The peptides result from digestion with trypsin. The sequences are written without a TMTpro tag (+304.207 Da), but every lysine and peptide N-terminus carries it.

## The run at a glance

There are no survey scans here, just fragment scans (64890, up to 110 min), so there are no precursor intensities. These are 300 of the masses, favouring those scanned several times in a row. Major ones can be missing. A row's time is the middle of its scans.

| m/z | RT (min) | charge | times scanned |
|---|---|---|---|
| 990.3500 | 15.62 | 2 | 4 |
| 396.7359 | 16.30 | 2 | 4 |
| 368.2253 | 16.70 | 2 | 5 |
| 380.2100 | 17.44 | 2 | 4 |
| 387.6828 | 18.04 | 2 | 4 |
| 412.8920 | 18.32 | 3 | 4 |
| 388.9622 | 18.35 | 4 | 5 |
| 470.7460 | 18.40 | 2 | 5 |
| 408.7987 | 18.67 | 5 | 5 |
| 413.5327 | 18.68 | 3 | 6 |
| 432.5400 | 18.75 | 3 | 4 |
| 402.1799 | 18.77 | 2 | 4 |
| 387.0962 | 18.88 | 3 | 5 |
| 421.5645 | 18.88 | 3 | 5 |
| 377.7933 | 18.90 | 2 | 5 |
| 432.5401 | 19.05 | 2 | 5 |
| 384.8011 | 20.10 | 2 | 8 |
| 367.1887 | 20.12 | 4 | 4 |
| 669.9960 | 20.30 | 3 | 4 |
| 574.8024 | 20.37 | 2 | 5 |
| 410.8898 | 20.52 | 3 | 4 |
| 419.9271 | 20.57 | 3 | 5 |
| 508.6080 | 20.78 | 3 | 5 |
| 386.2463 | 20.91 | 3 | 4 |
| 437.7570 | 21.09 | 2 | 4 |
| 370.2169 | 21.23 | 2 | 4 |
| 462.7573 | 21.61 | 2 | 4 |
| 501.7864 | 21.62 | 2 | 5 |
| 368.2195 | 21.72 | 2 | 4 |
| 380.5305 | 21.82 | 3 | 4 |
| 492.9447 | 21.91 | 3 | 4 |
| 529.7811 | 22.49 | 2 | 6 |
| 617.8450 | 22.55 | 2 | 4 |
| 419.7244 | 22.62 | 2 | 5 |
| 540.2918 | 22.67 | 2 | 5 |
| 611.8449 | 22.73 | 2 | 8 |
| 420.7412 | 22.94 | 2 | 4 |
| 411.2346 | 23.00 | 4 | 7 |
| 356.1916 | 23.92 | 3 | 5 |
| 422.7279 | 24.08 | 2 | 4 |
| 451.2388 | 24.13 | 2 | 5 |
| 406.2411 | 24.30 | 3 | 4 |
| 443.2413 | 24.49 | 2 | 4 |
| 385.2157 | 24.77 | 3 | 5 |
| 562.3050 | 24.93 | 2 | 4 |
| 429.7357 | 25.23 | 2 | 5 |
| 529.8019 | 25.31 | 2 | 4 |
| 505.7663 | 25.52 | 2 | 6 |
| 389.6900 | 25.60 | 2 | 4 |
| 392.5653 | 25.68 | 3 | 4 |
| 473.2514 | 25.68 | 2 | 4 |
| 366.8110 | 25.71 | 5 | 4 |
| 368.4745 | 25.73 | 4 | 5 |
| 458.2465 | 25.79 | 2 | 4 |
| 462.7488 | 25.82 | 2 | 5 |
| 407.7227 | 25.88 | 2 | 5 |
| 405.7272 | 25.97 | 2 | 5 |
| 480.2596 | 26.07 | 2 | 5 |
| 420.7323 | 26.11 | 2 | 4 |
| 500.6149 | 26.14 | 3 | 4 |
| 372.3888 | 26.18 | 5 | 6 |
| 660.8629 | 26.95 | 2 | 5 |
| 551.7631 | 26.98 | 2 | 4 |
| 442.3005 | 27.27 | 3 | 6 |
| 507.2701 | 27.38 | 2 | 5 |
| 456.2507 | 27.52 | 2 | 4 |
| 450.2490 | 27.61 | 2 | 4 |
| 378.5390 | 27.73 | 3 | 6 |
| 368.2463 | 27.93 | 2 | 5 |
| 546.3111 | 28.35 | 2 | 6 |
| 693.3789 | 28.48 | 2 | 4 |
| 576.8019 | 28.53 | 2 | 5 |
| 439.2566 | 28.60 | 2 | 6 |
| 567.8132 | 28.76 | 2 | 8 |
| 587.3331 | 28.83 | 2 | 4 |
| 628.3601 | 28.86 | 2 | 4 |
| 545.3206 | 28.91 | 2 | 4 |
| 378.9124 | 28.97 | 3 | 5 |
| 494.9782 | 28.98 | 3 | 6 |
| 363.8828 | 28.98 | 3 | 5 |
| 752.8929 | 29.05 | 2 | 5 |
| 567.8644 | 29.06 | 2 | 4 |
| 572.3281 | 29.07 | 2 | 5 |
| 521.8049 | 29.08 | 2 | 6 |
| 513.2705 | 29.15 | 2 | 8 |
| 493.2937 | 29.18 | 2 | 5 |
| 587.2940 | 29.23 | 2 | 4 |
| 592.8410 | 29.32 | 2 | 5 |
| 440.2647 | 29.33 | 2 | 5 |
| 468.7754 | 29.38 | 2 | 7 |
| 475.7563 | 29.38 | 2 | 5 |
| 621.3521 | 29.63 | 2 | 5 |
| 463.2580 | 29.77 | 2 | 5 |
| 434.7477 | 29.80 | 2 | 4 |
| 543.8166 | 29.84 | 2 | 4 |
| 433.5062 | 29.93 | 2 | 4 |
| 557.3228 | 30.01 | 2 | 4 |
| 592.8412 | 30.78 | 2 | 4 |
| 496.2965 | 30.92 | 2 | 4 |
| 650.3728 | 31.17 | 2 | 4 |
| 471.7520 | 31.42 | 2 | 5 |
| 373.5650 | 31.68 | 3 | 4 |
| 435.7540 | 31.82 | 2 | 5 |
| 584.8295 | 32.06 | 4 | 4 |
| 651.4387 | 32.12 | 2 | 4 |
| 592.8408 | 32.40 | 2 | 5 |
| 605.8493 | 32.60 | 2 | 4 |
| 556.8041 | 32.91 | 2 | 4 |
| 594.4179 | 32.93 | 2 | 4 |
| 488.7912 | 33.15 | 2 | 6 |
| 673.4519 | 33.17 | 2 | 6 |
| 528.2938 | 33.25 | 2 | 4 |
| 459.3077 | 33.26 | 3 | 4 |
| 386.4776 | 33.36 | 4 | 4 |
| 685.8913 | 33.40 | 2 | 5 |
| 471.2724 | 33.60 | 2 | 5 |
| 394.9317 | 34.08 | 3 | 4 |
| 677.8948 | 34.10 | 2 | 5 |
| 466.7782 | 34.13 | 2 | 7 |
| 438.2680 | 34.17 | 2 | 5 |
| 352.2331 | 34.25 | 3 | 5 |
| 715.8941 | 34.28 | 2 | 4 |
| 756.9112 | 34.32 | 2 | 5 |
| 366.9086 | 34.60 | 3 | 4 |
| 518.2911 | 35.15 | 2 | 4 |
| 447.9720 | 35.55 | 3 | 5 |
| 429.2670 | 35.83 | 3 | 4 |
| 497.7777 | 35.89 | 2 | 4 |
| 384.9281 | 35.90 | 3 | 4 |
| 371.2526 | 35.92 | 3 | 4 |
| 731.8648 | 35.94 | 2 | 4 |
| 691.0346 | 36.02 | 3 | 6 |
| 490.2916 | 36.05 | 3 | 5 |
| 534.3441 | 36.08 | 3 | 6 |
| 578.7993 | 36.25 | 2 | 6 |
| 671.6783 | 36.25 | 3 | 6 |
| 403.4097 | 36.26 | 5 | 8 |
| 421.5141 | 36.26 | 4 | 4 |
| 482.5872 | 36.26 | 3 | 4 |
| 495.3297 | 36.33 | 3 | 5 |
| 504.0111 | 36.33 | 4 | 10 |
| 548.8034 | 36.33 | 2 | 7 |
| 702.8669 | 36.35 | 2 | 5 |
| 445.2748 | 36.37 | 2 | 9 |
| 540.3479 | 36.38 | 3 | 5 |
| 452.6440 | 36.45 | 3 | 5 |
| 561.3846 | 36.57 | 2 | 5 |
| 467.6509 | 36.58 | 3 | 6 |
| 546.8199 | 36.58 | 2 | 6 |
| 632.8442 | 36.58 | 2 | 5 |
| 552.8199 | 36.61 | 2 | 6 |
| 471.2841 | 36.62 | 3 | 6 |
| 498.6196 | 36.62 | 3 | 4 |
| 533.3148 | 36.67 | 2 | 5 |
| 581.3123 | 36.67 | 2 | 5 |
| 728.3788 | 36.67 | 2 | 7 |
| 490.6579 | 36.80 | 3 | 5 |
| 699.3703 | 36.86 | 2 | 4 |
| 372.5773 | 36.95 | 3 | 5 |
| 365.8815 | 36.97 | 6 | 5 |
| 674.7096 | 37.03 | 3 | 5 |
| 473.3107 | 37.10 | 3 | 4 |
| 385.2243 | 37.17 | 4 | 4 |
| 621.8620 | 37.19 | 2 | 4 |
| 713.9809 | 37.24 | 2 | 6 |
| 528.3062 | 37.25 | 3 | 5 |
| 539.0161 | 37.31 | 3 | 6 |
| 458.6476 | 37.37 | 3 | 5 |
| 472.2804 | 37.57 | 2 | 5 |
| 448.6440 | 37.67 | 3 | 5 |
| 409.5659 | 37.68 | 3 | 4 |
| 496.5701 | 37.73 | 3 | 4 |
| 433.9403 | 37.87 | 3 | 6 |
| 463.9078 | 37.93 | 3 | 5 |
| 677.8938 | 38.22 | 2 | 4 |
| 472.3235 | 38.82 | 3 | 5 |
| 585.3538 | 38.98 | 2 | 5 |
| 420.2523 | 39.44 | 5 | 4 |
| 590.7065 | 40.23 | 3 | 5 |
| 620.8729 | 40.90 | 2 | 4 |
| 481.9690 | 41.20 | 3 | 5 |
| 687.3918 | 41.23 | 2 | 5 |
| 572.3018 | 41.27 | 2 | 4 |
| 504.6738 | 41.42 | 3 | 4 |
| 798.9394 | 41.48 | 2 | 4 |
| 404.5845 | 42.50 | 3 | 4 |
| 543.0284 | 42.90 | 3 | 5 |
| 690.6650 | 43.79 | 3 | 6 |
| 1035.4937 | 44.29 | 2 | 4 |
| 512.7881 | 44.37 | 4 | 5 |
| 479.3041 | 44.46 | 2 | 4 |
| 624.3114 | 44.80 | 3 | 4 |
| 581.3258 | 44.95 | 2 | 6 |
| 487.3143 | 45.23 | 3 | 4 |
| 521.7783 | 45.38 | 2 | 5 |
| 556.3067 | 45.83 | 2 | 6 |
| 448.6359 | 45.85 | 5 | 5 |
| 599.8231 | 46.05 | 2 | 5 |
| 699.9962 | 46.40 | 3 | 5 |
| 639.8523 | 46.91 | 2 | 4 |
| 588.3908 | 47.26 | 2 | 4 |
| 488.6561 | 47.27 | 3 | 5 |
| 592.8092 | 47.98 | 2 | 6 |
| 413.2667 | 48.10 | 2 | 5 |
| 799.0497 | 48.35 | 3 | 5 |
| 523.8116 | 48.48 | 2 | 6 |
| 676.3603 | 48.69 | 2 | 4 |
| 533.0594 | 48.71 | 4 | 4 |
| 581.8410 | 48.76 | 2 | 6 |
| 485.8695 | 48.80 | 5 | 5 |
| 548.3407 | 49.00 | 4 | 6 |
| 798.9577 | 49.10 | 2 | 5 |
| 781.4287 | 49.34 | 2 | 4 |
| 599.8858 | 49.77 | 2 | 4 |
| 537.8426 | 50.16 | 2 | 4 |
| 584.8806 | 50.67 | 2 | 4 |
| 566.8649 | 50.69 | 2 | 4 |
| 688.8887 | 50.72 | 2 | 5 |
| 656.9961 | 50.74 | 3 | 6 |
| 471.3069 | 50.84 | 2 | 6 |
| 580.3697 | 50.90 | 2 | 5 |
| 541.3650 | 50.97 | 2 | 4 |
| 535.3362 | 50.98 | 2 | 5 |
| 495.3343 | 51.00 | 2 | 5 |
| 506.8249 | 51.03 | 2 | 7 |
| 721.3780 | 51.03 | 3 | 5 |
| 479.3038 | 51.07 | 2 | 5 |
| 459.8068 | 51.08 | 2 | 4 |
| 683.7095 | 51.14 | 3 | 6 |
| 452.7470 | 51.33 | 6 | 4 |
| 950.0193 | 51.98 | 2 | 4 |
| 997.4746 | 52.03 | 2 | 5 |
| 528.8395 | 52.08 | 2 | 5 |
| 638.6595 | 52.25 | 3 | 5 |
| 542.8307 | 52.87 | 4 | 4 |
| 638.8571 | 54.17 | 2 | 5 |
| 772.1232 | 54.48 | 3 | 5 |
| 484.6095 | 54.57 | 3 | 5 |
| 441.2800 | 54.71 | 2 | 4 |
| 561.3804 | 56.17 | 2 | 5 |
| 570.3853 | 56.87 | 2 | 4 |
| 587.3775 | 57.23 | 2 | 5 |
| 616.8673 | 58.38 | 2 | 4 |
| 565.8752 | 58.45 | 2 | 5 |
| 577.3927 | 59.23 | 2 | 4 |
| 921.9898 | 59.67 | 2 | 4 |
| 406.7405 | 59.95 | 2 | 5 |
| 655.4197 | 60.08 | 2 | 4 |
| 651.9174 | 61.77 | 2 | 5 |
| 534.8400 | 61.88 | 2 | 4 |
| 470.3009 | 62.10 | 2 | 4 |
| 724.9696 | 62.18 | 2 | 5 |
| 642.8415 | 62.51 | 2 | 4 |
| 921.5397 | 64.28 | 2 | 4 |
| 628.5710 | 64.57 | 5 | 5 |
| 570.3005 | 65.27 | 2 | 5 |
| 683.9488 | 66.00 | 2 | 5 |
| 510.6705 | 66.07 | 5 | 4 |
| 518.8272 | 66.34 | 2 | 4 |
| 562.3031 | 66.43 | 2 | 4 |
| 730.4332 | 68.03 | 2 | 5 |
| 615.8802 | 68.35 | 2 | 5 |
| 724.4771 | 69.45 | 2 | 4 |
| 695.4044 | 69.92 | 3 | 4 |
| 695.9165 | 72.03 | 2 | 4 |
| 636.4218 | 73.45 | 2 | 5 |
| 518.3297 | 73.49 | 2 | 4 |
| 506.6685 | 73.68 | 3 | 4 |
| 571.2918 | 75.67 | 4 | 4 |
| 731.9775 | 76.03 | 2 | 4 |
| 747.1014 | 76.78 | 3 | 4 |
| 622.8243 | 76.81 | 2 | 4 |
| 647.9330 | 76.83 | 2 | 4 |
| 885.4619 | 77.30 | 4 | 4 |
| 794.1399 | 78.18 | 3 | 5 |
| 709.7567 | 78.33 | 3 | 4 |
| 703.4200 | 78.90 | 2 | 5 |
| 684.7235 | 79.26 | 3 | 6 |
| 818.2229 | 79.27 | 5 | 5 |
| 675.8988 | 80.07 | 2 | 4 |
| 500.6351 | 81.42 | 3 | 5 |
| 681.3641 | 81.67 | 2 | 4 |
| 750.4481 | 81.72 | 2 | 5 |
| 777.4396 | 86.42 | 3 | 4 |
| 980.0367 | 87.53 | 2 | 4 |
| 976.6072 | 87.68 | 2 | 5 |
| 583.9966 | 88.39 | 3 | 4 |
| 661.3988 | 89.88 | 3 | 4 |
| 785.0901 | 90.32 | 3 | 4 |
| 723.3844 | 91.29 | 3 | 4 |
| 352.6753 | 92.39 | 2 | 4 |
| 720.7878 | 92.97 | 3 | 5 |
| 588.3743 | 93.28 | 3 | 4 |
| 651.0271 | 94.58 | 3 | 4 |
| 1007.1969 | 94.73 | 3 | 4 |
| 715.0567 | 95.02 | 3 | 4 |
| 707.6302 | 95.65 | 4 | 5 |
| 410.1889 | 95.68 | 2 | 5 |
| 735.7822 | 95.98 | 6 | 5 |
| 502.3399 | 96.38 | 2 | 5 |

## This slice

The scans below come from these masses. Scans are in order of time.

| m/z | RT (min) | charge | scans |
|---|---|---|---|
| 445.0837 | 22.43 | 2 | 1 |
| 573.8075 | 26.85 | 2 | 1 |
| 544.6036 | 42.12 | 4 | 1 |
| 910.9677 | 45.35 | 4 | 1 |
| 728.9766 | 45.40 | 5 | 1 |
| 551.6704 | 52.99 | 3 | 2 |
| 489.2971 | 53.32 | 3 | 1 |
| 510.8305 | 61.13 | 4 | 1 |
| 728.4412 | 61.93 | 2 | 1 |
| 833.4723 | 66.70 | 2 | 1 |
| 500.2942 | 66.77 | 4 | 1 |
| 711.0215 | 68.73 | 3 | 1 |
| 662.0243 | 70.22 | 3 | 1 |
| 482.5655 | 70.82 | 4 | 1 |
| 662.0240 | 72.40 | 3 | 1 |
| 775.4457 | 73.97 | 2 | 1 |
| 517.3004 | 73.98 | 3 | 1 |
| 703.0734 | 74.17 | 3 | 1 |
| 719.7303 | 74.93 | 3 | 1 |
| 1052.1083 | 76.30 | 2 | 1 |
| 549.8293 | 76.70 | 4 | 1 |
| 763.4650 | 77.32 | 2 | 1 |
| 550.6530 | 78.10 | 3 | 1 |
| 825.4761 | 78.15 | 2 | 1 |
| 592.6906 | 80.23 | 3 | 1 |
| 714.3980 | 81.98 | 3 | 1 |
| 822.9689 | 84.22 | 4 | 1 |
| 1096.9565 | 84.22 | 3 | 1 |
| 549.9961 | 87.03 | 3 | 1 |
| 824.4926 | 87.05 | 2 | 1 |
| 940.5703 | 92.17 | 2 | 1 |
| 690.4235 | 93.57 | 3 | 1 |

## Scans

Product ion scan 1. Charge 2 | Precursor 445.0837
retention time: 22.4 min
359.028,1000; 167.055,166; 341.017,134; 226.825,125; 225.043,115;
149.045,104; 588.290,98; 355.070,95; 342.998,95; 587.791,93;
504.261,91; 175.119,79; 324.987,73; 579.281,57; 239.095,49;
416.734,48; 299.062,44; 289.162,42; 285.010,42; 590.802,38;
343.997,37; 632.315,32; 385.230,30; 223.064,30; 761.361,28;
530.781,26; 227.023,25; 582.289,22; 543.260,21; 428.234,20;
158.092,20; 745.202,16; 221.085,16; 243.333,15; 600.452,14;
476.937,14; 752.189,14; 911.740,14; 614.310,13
Hits: no peptide assigned

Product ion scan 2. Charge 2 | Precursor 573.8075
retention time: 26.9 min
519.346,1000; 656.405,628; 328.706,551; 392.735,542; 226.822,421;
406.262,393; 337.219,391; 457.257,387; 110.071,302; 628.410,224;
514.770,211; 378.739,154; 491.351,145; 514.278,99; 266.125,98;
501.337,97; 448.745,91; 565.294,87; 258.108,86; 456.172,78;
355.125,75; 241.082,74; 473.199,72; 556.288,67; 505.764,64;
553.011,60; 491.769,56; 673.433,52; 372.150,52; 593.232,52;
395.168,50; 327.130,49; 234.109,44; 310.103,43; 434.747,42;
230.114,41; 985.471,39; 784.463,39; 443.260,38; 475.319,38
Hits:
  TIHQENT - 95%
Marked peaks: 234.109 y2, 406.262 b1, 519.346 b2, 656.405 b3, 784.463 b4, 392.735 b4^2, 457.257 b5^2, 514.278 b6^2, 473.199 y4-18, 501.337 b2-18, 448.745 b5-17^2, 505.764 b6-17^2, 491.351 a2, 628.410 a3, 565.294 precursor-17^2, 230.114 int(QE-28), 258.108 int(QE), 266.125 int(HQ), 372.150 int(QEN), 395.168 int(HQE), 110.071 Imm-H

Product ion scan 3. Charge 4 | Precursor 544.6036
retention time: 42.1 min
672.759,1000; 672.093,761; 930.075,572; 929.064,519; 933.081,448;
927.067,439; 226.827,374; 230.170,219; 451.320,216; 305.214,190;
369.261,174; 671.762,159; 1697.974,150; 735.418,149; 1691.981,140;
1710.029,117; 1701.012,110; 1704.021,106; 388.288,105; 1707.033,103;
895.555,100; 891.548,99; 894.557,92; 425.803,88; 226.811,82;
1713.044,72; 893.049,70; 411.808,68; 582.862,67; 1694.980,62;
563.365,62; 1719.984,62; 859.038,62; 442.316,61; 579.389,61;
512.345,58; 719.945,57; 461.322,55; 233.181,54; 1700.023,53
Hits:
  KIAENQKK - 90%
Marked peaks: 451.320 y1, 442.316 y2^2, 563.365 y4^2, 719.945 y7^2, 369.261 b1^2, 425.803 b2^2, 461.322 b3^2, 582.862 b5^2, 305.214 tag ion

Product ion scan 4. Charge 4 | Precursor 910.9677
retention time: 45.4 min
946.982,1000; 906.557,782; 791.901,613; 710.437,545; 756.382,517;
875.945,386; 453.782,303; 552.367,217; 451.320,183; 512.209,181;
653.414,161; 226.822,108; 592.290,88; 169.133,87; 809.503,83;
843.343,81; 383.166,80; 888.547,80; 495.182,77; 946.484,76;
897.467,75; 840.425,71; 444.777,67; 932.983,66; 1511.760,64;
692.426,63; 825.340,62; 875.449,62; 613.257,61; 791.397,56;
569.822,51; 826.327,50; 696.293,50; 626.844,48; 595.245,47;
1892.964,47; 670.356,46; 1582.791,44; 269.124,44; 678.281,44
Hits:
  GDDNKNSGDAPAAAPGNNETTEPVGTTK - 99%
Marked peaks: 451.320 y1, 552.367 y2, 653.414 y3, 710.437 y4, 809.503 y5, 906.557 y6, 453.782 y6^2, 592.290 b3, 569.822 b5^2, 626.844 b6^2, 670.356 b7^2, 1511.760 b9, 756.382 b9^2, 1582.791 b10, 791.901 b10^2, 840.425 b11^2, 875.945 b12^2, 1892.964 b14, 946.982 b14^2, 692.426 y4-18, 888.547 y6-18, 444.777 y6-18^2, 269.124 int(PGN), 383.166 int(PGNN), 512.209 int(PGNNE), 613.257 int(PGNNET)

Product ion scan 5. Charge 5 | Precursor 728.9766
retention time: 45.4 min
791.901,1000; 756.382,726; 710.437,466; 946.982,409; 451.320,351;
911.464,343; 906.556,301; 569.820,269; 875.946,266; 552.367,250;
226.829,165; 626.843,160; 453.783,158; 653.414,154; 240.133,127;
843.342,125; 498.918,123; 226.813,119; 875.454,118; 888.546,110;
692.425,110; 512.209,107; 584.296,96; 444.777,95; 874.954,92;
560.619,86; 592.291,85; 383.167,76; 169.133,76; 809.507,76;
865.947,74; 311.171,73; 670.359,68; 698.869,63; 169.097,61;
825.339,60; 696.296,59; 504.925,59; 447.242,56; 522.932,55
Same neutral mass as scan 4, in a different charge state and at about the same time. Recurring here: scan 4's b14^2, y1, y2, y3, y4, y5, y6 and y6^2.
Hits:
  GDDNKNSGDAPAAAPGNNETTEPVGTTK - 99%
Marked peaks: 451.320 y1, 552.367 y2, 653.414 y3, 710.437 y4, 809.507 y5, 906.556 y6, 453.783 y6^2, 874.954 y14^2, 592.291 b3, 569.820 b5^2, 626.843 b6^2, 670.359 b7^2, 698.869 b8^2, 756.382 b9^2, 791.901 b10^2, 875.946 b12^2, 911.464 b13^2, 946.982 b14^2, 692.425 y4-18, 888.546 y6-18, 444.777 y6-18^2, 865.947 y14-18^2, 169.097 int(AP), 240.133 int(APA), 311.171 int(APAA), 383.167 int(PGNN), 512.209 int(PGNNE), 875.454 y14^2 iso1

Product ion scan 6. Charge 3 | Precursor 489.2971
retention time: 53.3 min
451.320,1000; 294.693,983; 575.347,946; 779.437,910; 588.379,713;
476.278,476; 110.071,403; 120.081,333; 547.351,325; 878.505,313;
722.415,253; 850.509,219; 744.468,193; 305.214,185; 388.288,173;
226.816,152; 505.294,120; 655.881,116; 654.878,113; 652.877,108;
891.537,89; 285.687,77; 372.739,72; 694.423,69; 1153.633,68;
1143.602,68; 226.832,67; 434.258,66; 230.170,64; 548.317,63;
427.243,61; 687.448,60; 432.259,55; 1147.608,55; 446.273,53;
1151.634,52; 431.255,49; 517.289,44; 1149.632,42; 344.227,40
Hits:
  GGGVFGVHK - 99%
Marked peaks: 451.320 y1, 588.379 y2, 294.693 y2^2, 687.448 y3, 344.227 y3^2, 744.468 y4, 372.739 y4^2, 891.537 y5, 446.273 y5^2, 476.278 b3, 575.347 b4, 722.415 b5, 779.437 b6, 878.505 b7, 547.351 a4, 694.423 a5, 850.509 a7, 110.071 Imm-H, 120.081 Imm-F, 305.214 tag ion

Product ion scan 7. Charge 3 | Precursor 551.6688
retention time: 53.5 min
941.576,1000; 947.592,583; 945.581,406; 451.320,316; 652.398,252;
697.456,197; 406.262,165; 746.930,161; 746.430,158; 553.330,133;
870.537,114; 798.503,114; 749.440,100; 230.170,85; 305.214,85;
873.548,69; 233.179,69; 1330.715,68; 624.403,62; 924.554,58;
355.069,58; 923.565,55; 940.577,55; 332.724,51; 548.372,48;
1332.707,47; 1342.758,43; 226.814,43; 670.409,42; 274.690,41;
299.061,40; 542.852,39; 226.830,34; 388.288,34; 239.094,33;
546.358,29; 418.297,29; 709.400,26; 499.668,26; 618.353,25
Hits:
  IQTEAAAGRK - 40%
Marked peaks: 451.320 y1, 332.724 y3^2, 618.353 y9^2, 418.297 b1, 546.358 b2, 305.214 tag ion

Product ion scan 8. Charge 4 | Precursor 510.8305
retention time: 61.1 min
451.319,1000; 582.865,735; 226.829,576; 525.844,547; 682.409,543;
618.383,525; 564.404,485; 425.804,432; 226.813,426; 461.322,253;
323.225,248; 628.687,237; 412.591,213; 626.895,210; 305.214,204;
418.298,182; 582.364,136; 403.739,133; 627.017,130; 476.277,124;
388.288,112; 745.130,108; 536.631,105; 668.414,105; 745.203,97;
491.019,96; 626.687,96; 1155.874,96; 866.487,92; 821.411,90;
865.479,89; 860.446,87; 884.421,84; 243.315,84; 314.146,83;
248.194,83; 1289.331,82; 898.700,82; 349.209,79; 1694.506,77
Hits:
  LKAENAQLIK - 99%
Marked peaks: 451.319 y1, 564.404 y2, 418.298 b1, 425.804 b2^2, 461.322 b3^2, 525.844 b4^2, 582.865 b5^2, 618.383 b6^2, 682.409 b7^2, 314.146 int(NAQ), 305.214 tag ion

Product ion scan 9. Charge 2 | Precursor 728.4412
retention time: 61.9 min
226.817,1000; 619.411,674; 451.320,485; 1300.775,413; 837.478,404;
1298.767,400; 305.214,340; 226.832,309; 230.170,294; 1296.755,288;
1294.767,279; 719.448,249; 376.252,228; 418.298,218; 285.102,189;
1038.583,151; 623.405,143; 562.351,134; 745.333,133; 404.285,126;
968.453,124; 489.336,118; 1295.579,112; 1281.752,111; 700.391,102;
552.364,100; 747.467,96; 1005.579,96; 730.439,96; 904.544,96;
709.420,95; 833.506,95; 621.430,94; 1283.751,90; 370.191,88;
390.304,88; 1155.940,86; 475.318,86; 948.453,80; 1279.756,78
Hits:
  IGSFQPAK - 99%
Marked peaks: 451.320 y1, 619.411 y3, 747.467 y4, 1038.583 y7, 418.298 b1, 475.318 b2, 562.351 b3, 709.420 b4, 837.478 b5, 730.439 y4-17, 390.304 a1, 305.214 tag ion

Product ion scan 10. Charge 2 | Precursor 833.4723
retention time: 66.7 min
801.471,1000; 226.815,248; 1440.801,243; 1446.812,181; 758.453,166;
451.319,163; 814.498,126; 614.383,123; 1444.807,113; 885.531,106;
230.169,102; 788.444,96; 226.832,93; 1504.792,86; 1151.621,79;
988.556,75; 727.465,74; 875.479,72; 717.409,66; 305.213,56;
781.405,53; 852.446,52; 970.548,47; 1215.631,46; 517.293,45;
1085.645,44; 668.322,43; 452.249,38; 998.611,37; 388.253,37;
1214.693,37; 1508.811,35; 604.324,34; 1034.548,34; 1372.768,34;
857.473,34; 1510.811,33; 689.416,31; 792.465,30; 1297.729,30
Hits:
  M[Oxidation]ESLASLYK - 99%
Marked peaks: 451.319 y1, 614.383 y2, 727.465 y3, 814.498 y4, 885.531 y5, 998.611 y6, 1085.645 y7, 1214.693 y8, 452.249 b1, 668.322 b3, 781.405 b4, 852.446 b5, 1215.631 b8, 517.293 b2-64, 604.324 b3-64, 717.409 b4-64, 788.444 b5-64, 875.479 b6-64, 988.556 b7-64, 1034.548 b7-18, 1151.621 b8-64, 801.471 precursor-64^2, 305.213 tag ion

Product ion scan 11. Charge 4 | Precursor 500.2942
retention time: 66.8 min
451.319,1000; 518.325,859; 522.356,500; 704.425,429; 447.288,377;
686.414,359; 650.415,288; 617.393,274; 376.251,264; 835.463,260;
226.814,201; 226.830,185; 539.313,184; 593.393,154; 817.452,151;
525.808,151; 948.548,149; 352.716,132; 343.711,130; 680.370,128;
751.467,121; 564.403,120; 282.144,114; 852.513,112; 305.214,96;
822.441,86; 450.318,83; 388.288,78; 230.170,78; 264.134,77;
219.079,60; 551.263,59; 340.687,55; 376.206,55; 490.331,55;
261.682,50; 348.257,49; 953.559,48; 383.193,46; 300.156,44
Hits:
  AAAVSMIPTTTGAAK - 99%
Marked peaks: 451.319 y1, 522.356 y2, 261.682 y2^2, 593.393 y3, 650.415 y4, 751.467 y5, 852.513 y6, 953.559 y7, 525.808 y8^2, 376.251 b1, 447.288 b2, 518.325 b3, 617.393 b4, 704.425 b5, 835.463 b6, 948.548 b7, 686.414 b5-18, 817.452 b6-18, 348.257 a1, 490.331 a3, 219.079 int(SM), 282.144 int(PTT-18), 300.156 int(PTT), 305.214 tag ion

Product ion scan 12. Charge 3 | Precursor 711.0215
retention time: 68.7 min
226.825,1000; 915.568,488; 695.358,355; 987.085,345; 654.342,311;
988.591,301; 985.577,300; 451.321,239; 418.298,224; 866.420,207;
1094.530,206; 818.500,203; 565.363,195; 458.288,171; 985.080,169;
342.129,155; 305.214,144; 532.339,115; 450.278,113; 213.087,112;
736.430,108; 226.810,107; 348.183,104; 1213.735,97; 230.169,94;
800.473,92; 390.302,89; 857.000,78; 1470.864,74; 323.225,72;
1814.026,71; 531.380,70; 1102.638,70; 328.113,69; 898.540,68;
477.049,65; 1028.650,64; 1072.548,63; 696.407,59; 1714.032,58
Hits:
  FSDPDLDPDEMNK - 99%
Marked peaks: 451.321 y1, 565.363 y2, 696.407 y3, 654.342 b3, 866.420 b5, 1094.530 b7, 305.214 tag ion
Probably mixed in: ILEGTVANLPPKGGR, 3+, precursor 710.77. Ions: 531.380 b2, 915.568 y6, 1028.650 y7, 1102.638 b8, 1213.735 y9, 1470.864 y12

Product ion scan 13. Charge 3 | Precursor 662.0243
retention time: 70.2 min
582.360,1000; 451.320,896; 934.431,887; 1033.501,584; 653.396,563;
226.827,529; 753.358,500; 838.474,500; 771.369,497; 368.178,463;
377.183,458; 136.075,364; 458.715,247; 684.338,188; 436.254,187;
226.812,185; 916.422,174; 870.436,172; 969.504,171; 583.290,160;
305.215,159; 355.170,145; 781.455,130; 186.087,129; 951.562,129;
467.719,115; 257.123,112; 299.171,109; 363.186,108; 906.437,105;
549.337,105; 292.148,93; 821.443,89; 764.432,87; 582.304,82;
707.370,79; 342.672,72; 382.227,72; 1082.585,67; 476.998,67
Hits:
  MM[Oxidation]TSYVIGQAMK - 98%
Marked peaks: 451.320 y1, 582.360 y2, 653.396 y3, 781.455 y4, 838.474 y5, 951.562 y6, 436.254 b1, 583.290 b2, 684.338 b3, 771.369 b4, 934.431 b5, 1033.501 b6, 764.432 y4-17, 821.443 y5-17, 707.370 b4-64, 753.358 b4-18, 870.436 b5-64, 916.422 b5-18, 969.504 b6-64, 1082.585 b7-64, 906.437 a5, 186.087 int(GQ), 257.123 int(GQA), 299.171 int(IGQ), 136.075 Imm-Y, 305.215 tag ion

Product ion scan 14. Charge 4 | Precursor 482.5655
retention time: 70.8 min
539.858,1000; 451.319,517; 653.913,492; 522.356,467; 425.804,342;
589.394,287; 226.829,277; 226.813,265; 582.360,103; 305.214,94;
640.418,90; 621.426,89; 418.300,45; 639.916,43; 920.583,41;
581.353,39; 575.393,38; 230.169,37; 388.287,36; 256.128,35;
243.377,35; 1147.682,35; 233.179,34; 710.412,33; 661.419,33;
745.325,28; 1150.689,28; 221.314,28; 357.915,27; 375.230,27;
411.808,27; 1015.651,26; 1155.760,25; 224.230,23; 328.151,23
Hits:
  LKLDVEVAK - 99%
Marked peaks: 451.319 y1, 522.356 y2, 621.426 y3, 418.300 b1, 425.804 b2^2, 539.858 b4^2, 589.394 b5^2, 653.913 b6^2, 661.419 int(KLD), 305.214 tag ion

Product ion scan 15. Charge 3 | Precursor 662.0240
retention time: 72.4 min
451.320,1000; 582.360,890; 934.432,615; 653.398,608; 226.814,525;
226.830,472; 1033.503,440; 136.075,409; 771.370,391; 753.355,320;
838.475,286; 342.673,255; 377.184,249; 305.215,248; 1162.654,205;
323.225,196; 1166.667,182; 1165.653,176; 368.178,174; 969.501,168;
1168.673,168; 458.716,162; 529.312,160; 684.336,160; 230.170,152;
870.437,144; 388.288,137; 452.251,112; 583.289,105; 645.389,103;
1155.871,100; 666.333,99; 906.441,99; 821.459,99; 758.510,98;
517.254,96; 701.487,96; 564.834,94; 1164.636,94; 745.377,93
The same precursor as scan 13, but 2 min later. A modification may sit on another residue here, which would move the fragments between the two sites. Recurring here: that scan's b3, b4, b5, b6, y1, y2, y3 and y5.
Hits:
  M[Oxidation]MTSYVIGQAMK - 90%
  MM[Oxidation]TSYVIGQAMK - 5%
Marked peaks (top candidate): 451.320 y1, 582.360 y2, 653.398 y3, 838.475 y5, 452.251 b1, 583.289 b2, 684.336 b3, 771.370 b4, 934.432 b5, 1033.503 b6, 821.459 y5-17, 666.333 b3-18, 753.355 b4-18, 870.437 b5-64, 969.501 b6-64, 906.441 a5, 136.075 Imm-Y, 305.215 tag ion

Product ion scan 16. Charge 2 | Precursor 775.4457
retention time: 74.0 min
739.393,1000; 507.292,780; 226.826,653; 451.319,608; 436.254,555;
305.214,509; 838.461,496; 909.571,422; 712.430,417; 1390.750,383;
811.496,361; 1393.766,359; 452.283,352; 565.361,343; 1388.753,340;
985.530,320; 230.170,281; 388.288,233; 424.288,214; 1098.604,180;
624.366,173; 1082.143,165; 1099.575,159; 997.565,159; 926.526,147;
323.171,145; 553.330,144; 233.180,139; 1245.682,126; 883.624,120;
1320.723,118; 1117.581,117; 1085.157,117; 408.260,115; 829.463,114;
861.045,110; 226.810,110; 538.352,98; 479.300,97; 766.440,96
Hits:
  FTADVFNK - 99%
Marked peaks: 451.319 y1, 565.361 y2, 712.430 y3, 811.496 y4, 926.526 y5, 997.565 y6, 1098.604 y7, 452.283 b1, 553.330 b2, 624.366 b3, 739.393 b4, 838.461 b5, 985.530 b6, 1099.575 b7, 424.288 a1, 766.440 precursor-18^2, 305.214 tag ion

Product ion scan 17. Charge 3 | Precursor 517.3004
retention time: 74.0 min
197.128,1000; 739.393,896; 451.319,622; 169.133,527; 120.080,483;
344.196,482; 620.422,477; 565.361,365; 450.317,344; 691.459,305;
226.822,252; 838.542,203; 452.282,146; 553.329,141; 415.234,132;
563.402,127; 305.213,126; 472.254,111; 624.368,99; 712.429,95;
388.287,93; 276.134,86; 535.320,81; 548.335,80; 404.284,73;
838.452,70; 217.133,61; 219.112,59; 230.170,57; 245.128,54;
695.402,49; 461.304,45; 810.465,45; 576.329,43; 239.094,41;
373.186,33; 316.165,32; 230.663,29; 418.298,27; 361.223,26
Same neutral mass as scan 16, in a different charge state and at about the same time. The peaks in common include scan 16's b1, b2, b3, b4, y1, y2 and y3.
Hits:
  FTADVFNK - 99%
Marked peaks: 451.319 y1, 565.361 y2, 712.429 y3, 452.282 b1, 553.329 b2, 624.368 b3, 739.393 b4, 548.335 y2-17, 695.402 y3-17, 535.320 b2-18, 120.080 Imm-F, 305.213 tag ion

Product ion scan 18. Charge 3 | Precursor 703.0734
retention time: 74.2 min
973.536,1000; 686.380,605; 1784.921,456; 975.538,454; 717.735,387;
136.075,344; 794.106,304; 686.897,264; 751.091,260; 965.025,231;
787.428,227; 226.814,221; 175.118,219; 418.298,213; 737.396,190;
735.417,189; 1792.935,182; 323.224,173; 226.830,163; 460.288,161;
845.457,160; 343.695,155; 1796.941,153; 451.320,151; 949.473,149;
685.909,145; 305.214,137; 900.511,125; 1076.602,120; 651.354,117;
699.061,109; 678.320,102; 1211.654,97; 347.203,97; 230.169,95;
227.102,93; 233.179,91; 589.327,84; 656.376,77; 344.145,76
Hits:
  LTTDKGEW[Trp->Kynurenin]LLYR - 35%
Marked peaks: 175.118 y1, 686.897 y8^2, 845.457 y11^2, 418.298 b1, 735.417 b4, 737.396 y5-17, 136.075 Imm-Y, 305.214 tag ion

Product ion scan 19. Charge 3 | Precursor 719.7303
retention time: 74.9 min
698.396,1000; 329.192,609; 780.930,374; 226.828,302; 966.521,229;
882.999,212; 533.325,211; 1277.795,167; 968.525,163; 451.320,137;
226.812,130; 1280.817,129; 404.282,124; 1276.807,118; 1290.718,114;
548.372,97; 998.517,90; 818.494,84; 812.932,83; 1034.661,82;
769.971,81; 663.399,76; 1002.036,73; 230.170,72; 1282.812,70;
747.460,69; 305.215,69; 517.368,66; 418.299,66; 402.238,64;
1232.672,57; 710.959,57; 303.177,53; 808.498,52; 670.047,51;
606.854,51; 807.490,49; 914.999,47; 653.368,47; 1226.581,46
Hits:
  LDNRPLAQLLQM[Oxidation]DGPR - 90%
Marked peaks: 329.192 y3, 812.932 y14^2, 418.299 b1, 533.325 b2, 402.238 b4^2, 606.854 b8^2, 663.399 b9^2, 914.999 b13^2, 1290.718 y12-64, 780.930 y14-64^2, 698.396 precursor-64^3, 305.215 tag ion

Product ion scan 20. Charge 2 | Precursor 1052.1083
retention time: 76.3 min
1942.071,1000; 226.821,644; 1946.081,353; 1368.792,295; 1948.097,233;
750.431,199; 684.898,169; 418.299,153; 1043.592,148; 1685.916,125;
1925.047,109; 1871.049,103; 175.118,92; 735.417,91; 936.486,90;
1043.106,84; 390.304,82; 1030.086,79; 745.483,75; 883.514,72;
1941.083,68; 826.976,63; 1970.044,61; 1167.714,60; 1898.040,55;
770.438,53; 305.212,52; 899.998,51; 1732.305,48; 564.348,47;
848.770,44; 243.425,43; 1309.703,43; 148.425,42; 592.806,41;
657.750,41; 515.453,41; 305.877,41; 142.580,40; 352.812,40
Hits:
  LTTDKGEWLLYR - 99%
Marked peaks: 175.118 y1, 564.348 y4, 750.431 y5, 936.486 y7, 1368.792 y8, 684.898 y8^2, 1685.916 y11, 418.299 b1, 735.417 b4, 1167.714 b5, 770.438 b8^2, 826.976 b9^2, 883.514 b10^2, 390.304 a1, 1043.106 precursor-18^2, 1043.592 precursor-17^2, 305.212 tag ion

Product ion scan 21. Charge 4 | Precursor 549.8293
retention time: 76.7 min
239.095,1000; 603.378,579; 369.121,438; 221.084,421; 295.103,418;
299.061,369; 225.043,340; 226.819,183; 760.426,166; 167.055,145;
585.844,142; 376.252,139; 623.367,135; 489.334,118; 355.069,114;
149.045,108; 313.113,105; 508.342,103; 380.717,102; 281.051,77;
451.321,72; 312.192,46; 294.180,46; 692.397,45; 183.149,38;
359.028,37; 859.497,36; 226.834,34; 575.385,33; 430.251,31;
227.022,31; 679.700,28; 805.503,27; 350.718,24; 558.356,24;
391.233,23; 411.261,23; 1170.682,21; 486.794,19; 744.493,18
Hits:
  AINPLGGVPTLVHDGK - 99%
Marked peaks: 451.321 y1, 508.342 y2, 623.367 y3, 312.192 y3^2, 760.426 y4, 380.717 y4^2, 859.497 y5, 430.251 y5^2, 486.794 y6^2, 1170.682 y8, 585.844 y8^2, 692.397 y11^2, 376.252 b1, 489.334 b2, 603.378 b3, 575.385 a3, 411.261 int(VPTL)

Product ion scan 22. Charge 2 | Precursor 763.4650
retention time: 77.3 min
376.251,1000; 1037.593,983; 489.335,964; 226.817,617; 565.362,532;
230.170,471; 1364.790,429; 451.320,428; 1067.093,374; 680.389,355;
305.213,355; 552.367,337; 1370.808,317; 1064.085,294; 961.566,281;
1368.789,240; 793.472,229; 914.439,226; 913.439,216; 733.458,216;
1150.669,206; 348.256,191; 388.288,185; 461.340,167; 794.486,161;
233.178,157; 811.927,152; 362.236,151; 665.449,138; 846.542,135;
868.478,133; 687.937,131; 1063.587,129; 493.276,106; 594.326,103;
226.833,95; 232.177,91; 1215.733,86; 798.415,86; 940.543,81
Hits:
  ALPFIDNK - 99%
Marked peaks: 451.320 y1, 565.362 y2, 680.389 y3, 793.472 y4, 940.543 y5, 1037.593 y6, 1150.669 y7, 376.251 b1, 489.335 b2, 733.458 b4, 846.542 b5, 961.566 b6, 348.256 a1, 461.340 a2, 305.213 tag ion
Probably mixed in: GMTGFDFKEITK, 3+, precursor 762.77. Ions: 493.276 b2, 552.367 y2, 594.326 b3, 665.449 y3, 798.415 b5, 913.439 b6

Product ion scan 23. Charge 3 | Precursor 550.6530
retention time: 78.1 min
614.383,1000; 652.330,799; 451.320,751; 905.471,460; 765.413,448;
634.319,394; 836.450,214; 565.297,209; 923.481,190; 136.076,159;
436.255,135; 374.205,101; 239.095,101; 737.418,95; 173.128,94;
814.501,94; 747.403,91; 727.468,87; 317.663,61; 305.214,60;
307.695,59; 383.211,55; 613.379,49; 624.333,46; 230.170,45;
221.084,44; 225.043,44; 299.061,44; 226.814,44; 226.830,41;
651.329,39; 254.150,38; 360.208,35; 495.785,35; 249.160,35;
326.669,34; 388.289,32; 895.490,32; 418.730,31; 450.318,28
Against scan 10, the neutral mass is about 15.99 Da lighter. Shared peaks include scan 10's y1, y2, y3 and y4. Moved by the same mass: that scan's b1 to 436.255, b3 to 652.330, b4 to 765.413, b5 to 836.450.
Hits:
  MESLASLYK - 99%
Marked peaks: 451.320 y1, 614.383 y2, 307.695 y2^2, 727.468 y3, 814.501 y4, 436.255 b1, 565.297 b2, 652.330 b3, 765.413 b4, 836.450 b5, 923.481 b6, 634.319 b3-18, 747.403 b4-18, 905.471 b6-18, 624.333 a3, 737.418 a4, 895.490 a6, 136.076 Imm-Y, 305.214 tag ion

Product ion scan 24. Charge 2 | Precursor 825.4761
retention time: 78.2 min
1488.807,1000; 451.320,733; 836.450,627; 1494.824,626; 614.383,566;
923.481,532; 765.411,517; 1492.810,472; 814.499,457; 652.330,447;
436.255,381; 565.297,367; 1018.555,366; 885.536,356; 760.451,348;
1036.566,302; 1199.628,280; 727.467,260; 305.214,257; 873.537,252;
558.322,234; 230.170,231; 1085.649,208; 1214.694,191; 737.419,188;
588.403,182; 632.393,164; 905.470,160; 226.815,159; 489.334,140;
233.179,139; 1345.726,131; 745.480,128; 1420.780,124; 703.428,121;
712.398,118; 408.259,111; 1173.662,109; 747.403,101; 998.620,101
The same neutral mass as scan 23, at another charge and at about the same time. Recurring here: scan 23's b3, b4, b5, b6, y1, y2, y3 and y4.
Hits:
  MESLASLYK - 99%
Marked peaks: 451.320 y1, 614.383 y2, 727.467 y3, 814.499 y4, 885.536 y5, 998.620 y6, 1085.649 y7, 1214.694 y8, 436.255 b1, 565.297 b2, 652.330 b3, 765.411 b4, 836.450 b5, 923.481 b6, 1036.566 b7, 1199.628 b8, 747.403 b4-18, 905.470 b6-18, 1018.555 b7-18, 408.259 a1, 737.419 a4, 305.214 tag ion
Probably mixed in: ALVDGIGQGGIYLAQNM[Oxidation]K, 3+, precursor 824.80. Ions: 489.334 b2, 588.403 b3, 703.428 b4, 712.398 y3, 760.451 b5, 873.537 b6

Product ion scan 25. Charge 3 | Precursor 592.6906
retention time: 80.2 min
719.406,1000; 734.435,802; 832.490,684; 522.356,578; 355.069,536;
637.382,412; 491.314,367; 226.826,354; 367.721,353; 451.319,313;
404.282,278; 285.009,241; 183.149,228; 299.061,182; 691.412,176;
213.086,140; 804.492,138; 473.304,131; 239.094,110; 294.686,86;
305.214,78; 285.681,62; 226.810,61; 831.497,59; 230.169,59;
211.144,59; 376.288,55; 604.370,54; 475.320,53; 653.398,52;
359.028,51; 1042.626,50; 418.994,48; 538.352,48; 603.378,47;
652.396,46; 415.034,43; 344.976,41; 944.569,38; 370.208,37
Hits:
  VSPMLPIPDAK - 80%
  VSPMLPLPDAK - 20%
Marked peaks (top candidate): 451.319 y1, 522.356 y2, 637.382 y3, 734.435 y4, 367.721 y4^2, 944.569 y6, 404.282 b1, 491.314 b2, 719.406 b4, 832.490 b5, 1042.626 b7, 473.304 b2-18, 376.288 a1, 691.412 a4, 804.492 a5, 183.149 int(LP-28), 211.144 int(LP), 213.086 int(PD), 305.214 tag ion

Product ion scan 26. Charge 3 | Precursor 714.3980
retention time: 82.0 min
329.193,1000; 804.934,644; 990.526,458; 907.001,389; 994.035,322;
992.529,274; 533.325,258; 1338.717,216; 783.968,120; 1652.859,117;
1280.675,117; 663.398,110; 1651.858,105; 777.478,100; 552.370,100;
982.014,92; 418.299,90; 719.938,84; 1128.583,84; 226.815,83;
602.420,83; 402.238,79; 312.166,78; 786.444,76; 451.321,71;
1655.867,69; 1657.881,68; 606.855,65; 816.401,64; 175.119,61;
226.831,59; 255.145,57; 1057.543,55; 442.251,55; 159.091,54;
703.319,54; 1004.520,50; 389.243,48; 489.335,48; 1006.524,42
Relative to scan 19, the neutral mass is about 16.00 Da lighter. Recurring here: that scan's b1, b2, b4^2, b8^2, b9^2 and y3. Shifted by that mass, divided by the ion's charge: scan 19's b13^2 to 907.001, y14^2 to 804.934.
Hits:
  LDNRPLAQLLQMDGPR - 99%
Marked peaks: 175.119 y1, 329.193 y3, 703.319 y6, 816.401 y7, 1057.543 y9, 1128.583 y10, 1338.717 y12, 804.934 y14^2, 418.299 b1, 533.325 b2, 402.238 b4^2, 606.855 b8^2, 663.398 b9^2, 719.938 b10^2, 783.968 b11^2, 907.001 b13^2, 255.145 y2-17, 312.166 y3-17, 786.444 b4-17, 442.251 b5-17^2

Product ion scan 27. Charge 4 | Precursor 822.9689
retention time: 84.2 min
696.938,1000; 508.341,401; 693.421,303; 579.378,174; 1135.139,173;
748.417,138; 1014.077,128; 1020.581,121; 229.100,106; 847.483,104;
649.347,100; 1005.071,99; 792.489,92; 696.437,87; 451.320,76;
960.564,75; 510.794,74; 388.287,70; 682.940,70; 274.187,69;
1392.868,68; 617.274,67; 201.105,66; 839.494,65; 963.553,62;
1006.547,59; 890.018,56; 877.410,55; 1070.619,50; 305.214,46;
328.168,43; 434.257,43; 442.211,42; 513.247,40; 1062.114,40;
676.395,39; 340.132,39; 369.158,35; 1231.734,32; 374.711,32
Hits:
  ETNVVLKPGMTFTIEPMVNAGK - 99%
Marked peaks: 451.320 y1, 508.341 y2, 579.378 y3, 693.421 y4, 792.489 y5, 1020.581 y7, 510.794 y7^2, 434.257 b1, 649.347 b3, 748.417 b4, 847.483 b5, 960.564 b6, 1392.868 b7, 696.938 b7^2, 839.494 b10^2, 890.018 b11^2, 963.553 b12^2, 1014.077 b13^2, 1070.619 b14^2, 1135.139 b15^2, 676.395 y4-17, 1005.071 b13-18^2, 1062.114 b14-17^2, 201.105 int(PM-28), 229.100 int(PM), 328.168 int(PMV), 442.211 int(PMVN), 513.247 int(PMVNA), 305.214 tag ion

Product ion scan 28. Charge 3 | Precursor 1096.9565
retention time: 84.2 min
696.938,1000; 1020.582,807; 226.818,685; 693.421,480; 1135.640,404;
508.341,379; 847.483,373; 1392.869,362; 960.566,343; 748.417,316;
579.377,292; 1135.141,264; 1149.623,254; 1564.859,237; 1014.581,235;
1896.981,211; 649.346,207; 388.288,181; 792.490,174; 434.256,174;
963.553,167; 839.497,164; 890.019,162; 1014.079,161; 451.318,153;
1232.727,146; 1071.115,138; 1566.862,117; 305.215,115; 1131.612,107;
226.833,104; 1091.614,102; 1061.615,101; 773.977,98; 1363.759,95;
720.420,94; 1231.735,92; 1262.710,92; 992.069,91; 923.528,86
The same neutral mass as scan 27, at another charge and at about the same time. Shared peaks include scan 27's b13^2, b15^2, y1, y2, y3, y4, y5 and y7.
Hits:
  ETNVVLKPGMTFTIEPMVNAGK - 99%
Marked peaks: 451.318 y1, 508.341 y2, 579.377 y3, 693.421 y4, 792.490 y5, 923.528 y6, 1020.582 y7, 1149.623 y8, 1262.710 y9, 1363.759 y10, 1896.981 y15, 434.256 b1, 649.346 b3, 748.417 b4, 847.483 b5, 960.566 b6, 1392.869 b7, 696.938 b7^2, 773.977 b9^2, 839.497 b10^2, 890.019 b11^2, 963.553 b12^2, 1014.079 b13^2, 1135.141 b15^2, 1131.612 y8-18, 1061.615 b14-18^2, 720.420 a4, 305.215 tag ion, 1014.581 b13^2 iso1, 1135.640 b15^2 iso1

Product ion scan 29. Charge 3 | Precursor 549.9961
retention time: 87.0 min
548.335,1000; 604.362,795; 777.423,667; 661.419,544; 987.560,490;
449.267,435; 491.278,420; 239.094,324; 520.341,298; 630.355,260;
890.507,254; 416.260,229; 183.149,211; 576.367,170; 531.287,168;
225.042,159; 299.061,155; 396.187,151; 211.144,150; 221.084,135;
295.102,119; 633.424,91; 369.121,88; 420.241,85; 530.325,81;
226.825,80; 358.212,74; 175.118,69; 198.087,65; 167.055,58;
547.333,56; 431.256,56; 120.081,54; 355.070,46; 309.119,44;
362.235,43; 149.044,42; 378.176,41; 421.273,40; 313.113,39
Hits:
  GSVIPLFVDQIR - 99%
Marked peaks: 175.118 y1, 416.260 y3, 531.287 y4, 630.355 y5, 777.423 y6, 890.507 y7, 987.560 y8, 362.235 b1, 449.267 b2, 548.335 b3, 661.419 b4, 431.256 b2-18, 530.325 b3-18, 421.273 a2, 520.341 a3, 633.424 a4, 183.149 int(IP-28), 211.144 int(IP), 358.212 int(PLF), 120.081 Imm-F

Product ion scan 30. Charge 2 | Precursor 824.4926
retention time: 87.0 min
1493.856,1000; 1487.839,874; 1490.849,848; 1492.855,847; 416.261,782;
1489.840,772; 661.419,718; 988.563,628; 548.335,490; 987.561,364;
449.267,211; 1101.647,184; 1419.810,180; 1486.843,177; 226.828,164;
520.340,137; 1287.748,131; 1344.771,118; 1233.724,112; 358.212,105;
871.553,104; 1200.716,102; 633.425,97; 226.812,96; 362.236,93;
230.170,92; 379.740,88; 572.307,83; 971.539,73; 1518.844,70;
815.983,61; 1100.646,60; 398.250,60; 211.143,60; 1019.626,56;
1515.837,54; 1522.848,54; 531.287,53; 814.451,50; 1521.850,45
Same neutral mass as scan 29, in a different charge state and at about the same time. Recurring here: scan 29's b1, b2, b3, b4, y3, y4 and y8.
Hits:
  GSVIPLFVDQIR - 99%
Marked peaks: 416.261 y3, 531.287 y4, 987.561 y8, 1100.646 y9, 362.236 b1, 449.267 b2, 548.335 b3, 661.419 b4, 871.553 b6, 398.250 y3-18, 520.340 a3, 633.425 a4, 815.983 precursor-17^2, 358.212 int(PLF), 572.307 int(PLFVD)

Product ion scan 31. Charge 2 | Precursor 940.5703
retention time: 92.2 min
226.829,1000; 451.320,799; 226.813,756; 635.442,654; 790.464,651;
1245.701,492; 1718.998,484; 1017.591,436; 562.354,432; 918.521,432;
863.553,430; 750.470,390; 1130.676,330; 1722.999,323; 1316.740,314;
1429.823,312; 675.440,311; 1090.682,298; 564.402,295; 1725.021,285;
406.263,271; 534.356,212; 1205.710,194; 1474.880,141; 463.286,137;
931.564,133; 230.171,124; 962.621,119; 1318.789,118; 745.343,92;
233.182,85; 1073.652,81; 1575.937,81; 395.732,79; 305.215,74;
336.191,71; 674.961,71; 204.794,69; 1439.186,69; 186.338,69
Hits:
  TGVLDQVLDALK - 99%
Marked peaks: 451.320 y1, 564.402 y2, 635.442 y3, 750.470 y4, 863.553 y5, 962.621 y6, 1090.682 y7, 1205.710 y8, 1318.789 y9, 1474.880 y11, 406.263 b1, 463.286 b2, 562.354 b3, 675.440 b4, 790.464 b5, 918.521 b6, 1017.591 b7, 1130.676 b8, 1245.701 b9, 1316.740 b10, 1429.823 b11, 1073.652 y7-17, 534.356 a3, 931.564 precursor-18^2, 305.215 tag ion

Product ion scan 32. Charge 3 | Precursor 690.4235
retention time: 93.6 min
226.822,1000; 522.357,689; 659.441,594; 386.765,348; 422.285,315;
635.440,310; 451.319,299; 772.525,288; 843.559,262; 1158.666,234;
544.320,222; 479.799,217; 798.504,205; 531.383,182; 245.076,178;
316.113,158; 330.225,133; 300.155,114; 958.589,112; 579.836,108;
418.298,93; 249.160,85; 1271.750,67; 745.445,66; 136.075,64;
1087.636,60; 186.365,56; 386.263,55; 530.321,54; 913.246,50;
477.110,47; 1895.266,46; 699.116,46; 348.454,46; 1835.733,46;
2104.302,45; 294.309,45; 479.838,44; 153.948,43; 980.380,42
Hits:
  LIQIADEALYIAK - 99%
Marked peaks: 451.319 y1, 522.357 y2, 635.440 y3, 798.504 y4, 418.298 b1, 531.383 b2, 659.441 b3, 772.525 b4, 843.559 b5, 958.589 b6, 1087.636 b7, 1158.666 b8, 1271.750 b9, 245.076 int(DE), 300.155 int(IAD), 316.113 int(ADE), 136.075 Imm-Y

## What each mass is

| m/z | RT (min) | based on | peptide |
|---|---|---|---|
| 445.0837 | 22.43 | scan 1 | unknown |
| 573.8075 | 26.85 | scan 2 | TIHQENT |
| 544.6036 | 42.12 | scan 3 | KIAENQKK |
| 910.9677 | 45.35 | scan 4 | GDDNKNSGDAPAAAPGNNETTEPVGTTK |
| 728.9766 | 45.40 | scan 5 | GDDNKNSGDAPAAAPGNNETTEPVGTTK |
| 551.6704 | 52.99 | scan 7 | IQTEAAAGRK (only a guess) |
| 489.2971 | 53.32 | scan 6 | GGGVFGVHK |
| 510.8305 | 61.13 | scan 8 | LKAENAQLIK |
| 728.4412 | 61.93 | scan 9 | IGSFQPAK |
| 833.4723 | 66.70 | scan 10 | M[Oxidation]ESLASLYK |
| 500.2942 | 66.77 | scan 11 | AAAVSMIPTTTGAAK |
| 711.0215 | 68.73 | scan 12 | FSDPDLDPDEMNK |
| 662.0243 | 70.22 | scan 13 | MM[Oxidation]TSYVIGQAMK |
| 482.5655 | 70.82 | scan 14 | LKLDVEVAK |
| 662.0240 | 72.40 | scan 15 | M[Oxidation]MTSYVIGQAMK (site uncertain) |
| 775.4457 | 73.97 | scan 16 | FTADVFNK |
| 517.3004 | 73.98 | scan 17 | FTADVFNK |
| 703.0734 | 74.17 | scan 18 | LTTDKGEW[Trp->Kynurenin]LLYR (only a guess) |
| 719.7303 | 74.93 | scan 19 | LDNRPLAQLLQM[Oxidation]DGPR |
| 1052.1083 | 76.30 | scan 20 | LTTDKGEWLLYR |
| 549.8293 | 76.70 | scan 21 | AINPLGGVPTLVHDGK |
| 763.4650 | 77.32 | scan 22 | ALPFIDNK |
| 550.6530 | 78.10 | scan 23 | MESLASLYK |
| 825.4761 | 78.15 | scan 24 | MESLASLYK |
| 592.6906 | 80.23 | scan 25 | VSPMLPIPDAK (I or L uncertain) |
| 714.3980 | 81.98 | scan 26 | LDNRPLAQLLQMDGPR |
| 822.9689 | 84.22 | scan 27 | ETNVVLKPGMTFTIEPMVNAGK |
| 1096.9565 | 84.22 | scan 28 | ETNVVLKPGMTFTIEPMVNAGK |
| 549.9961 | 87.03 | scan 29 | GSVIPLFVDQIR |
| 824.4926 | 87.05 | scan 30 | GSVIPLFVDQIR |
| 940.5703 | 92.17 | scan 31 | TGVLDQVLDALK |
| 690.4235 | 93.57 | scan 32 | LIQIADEALYIAK |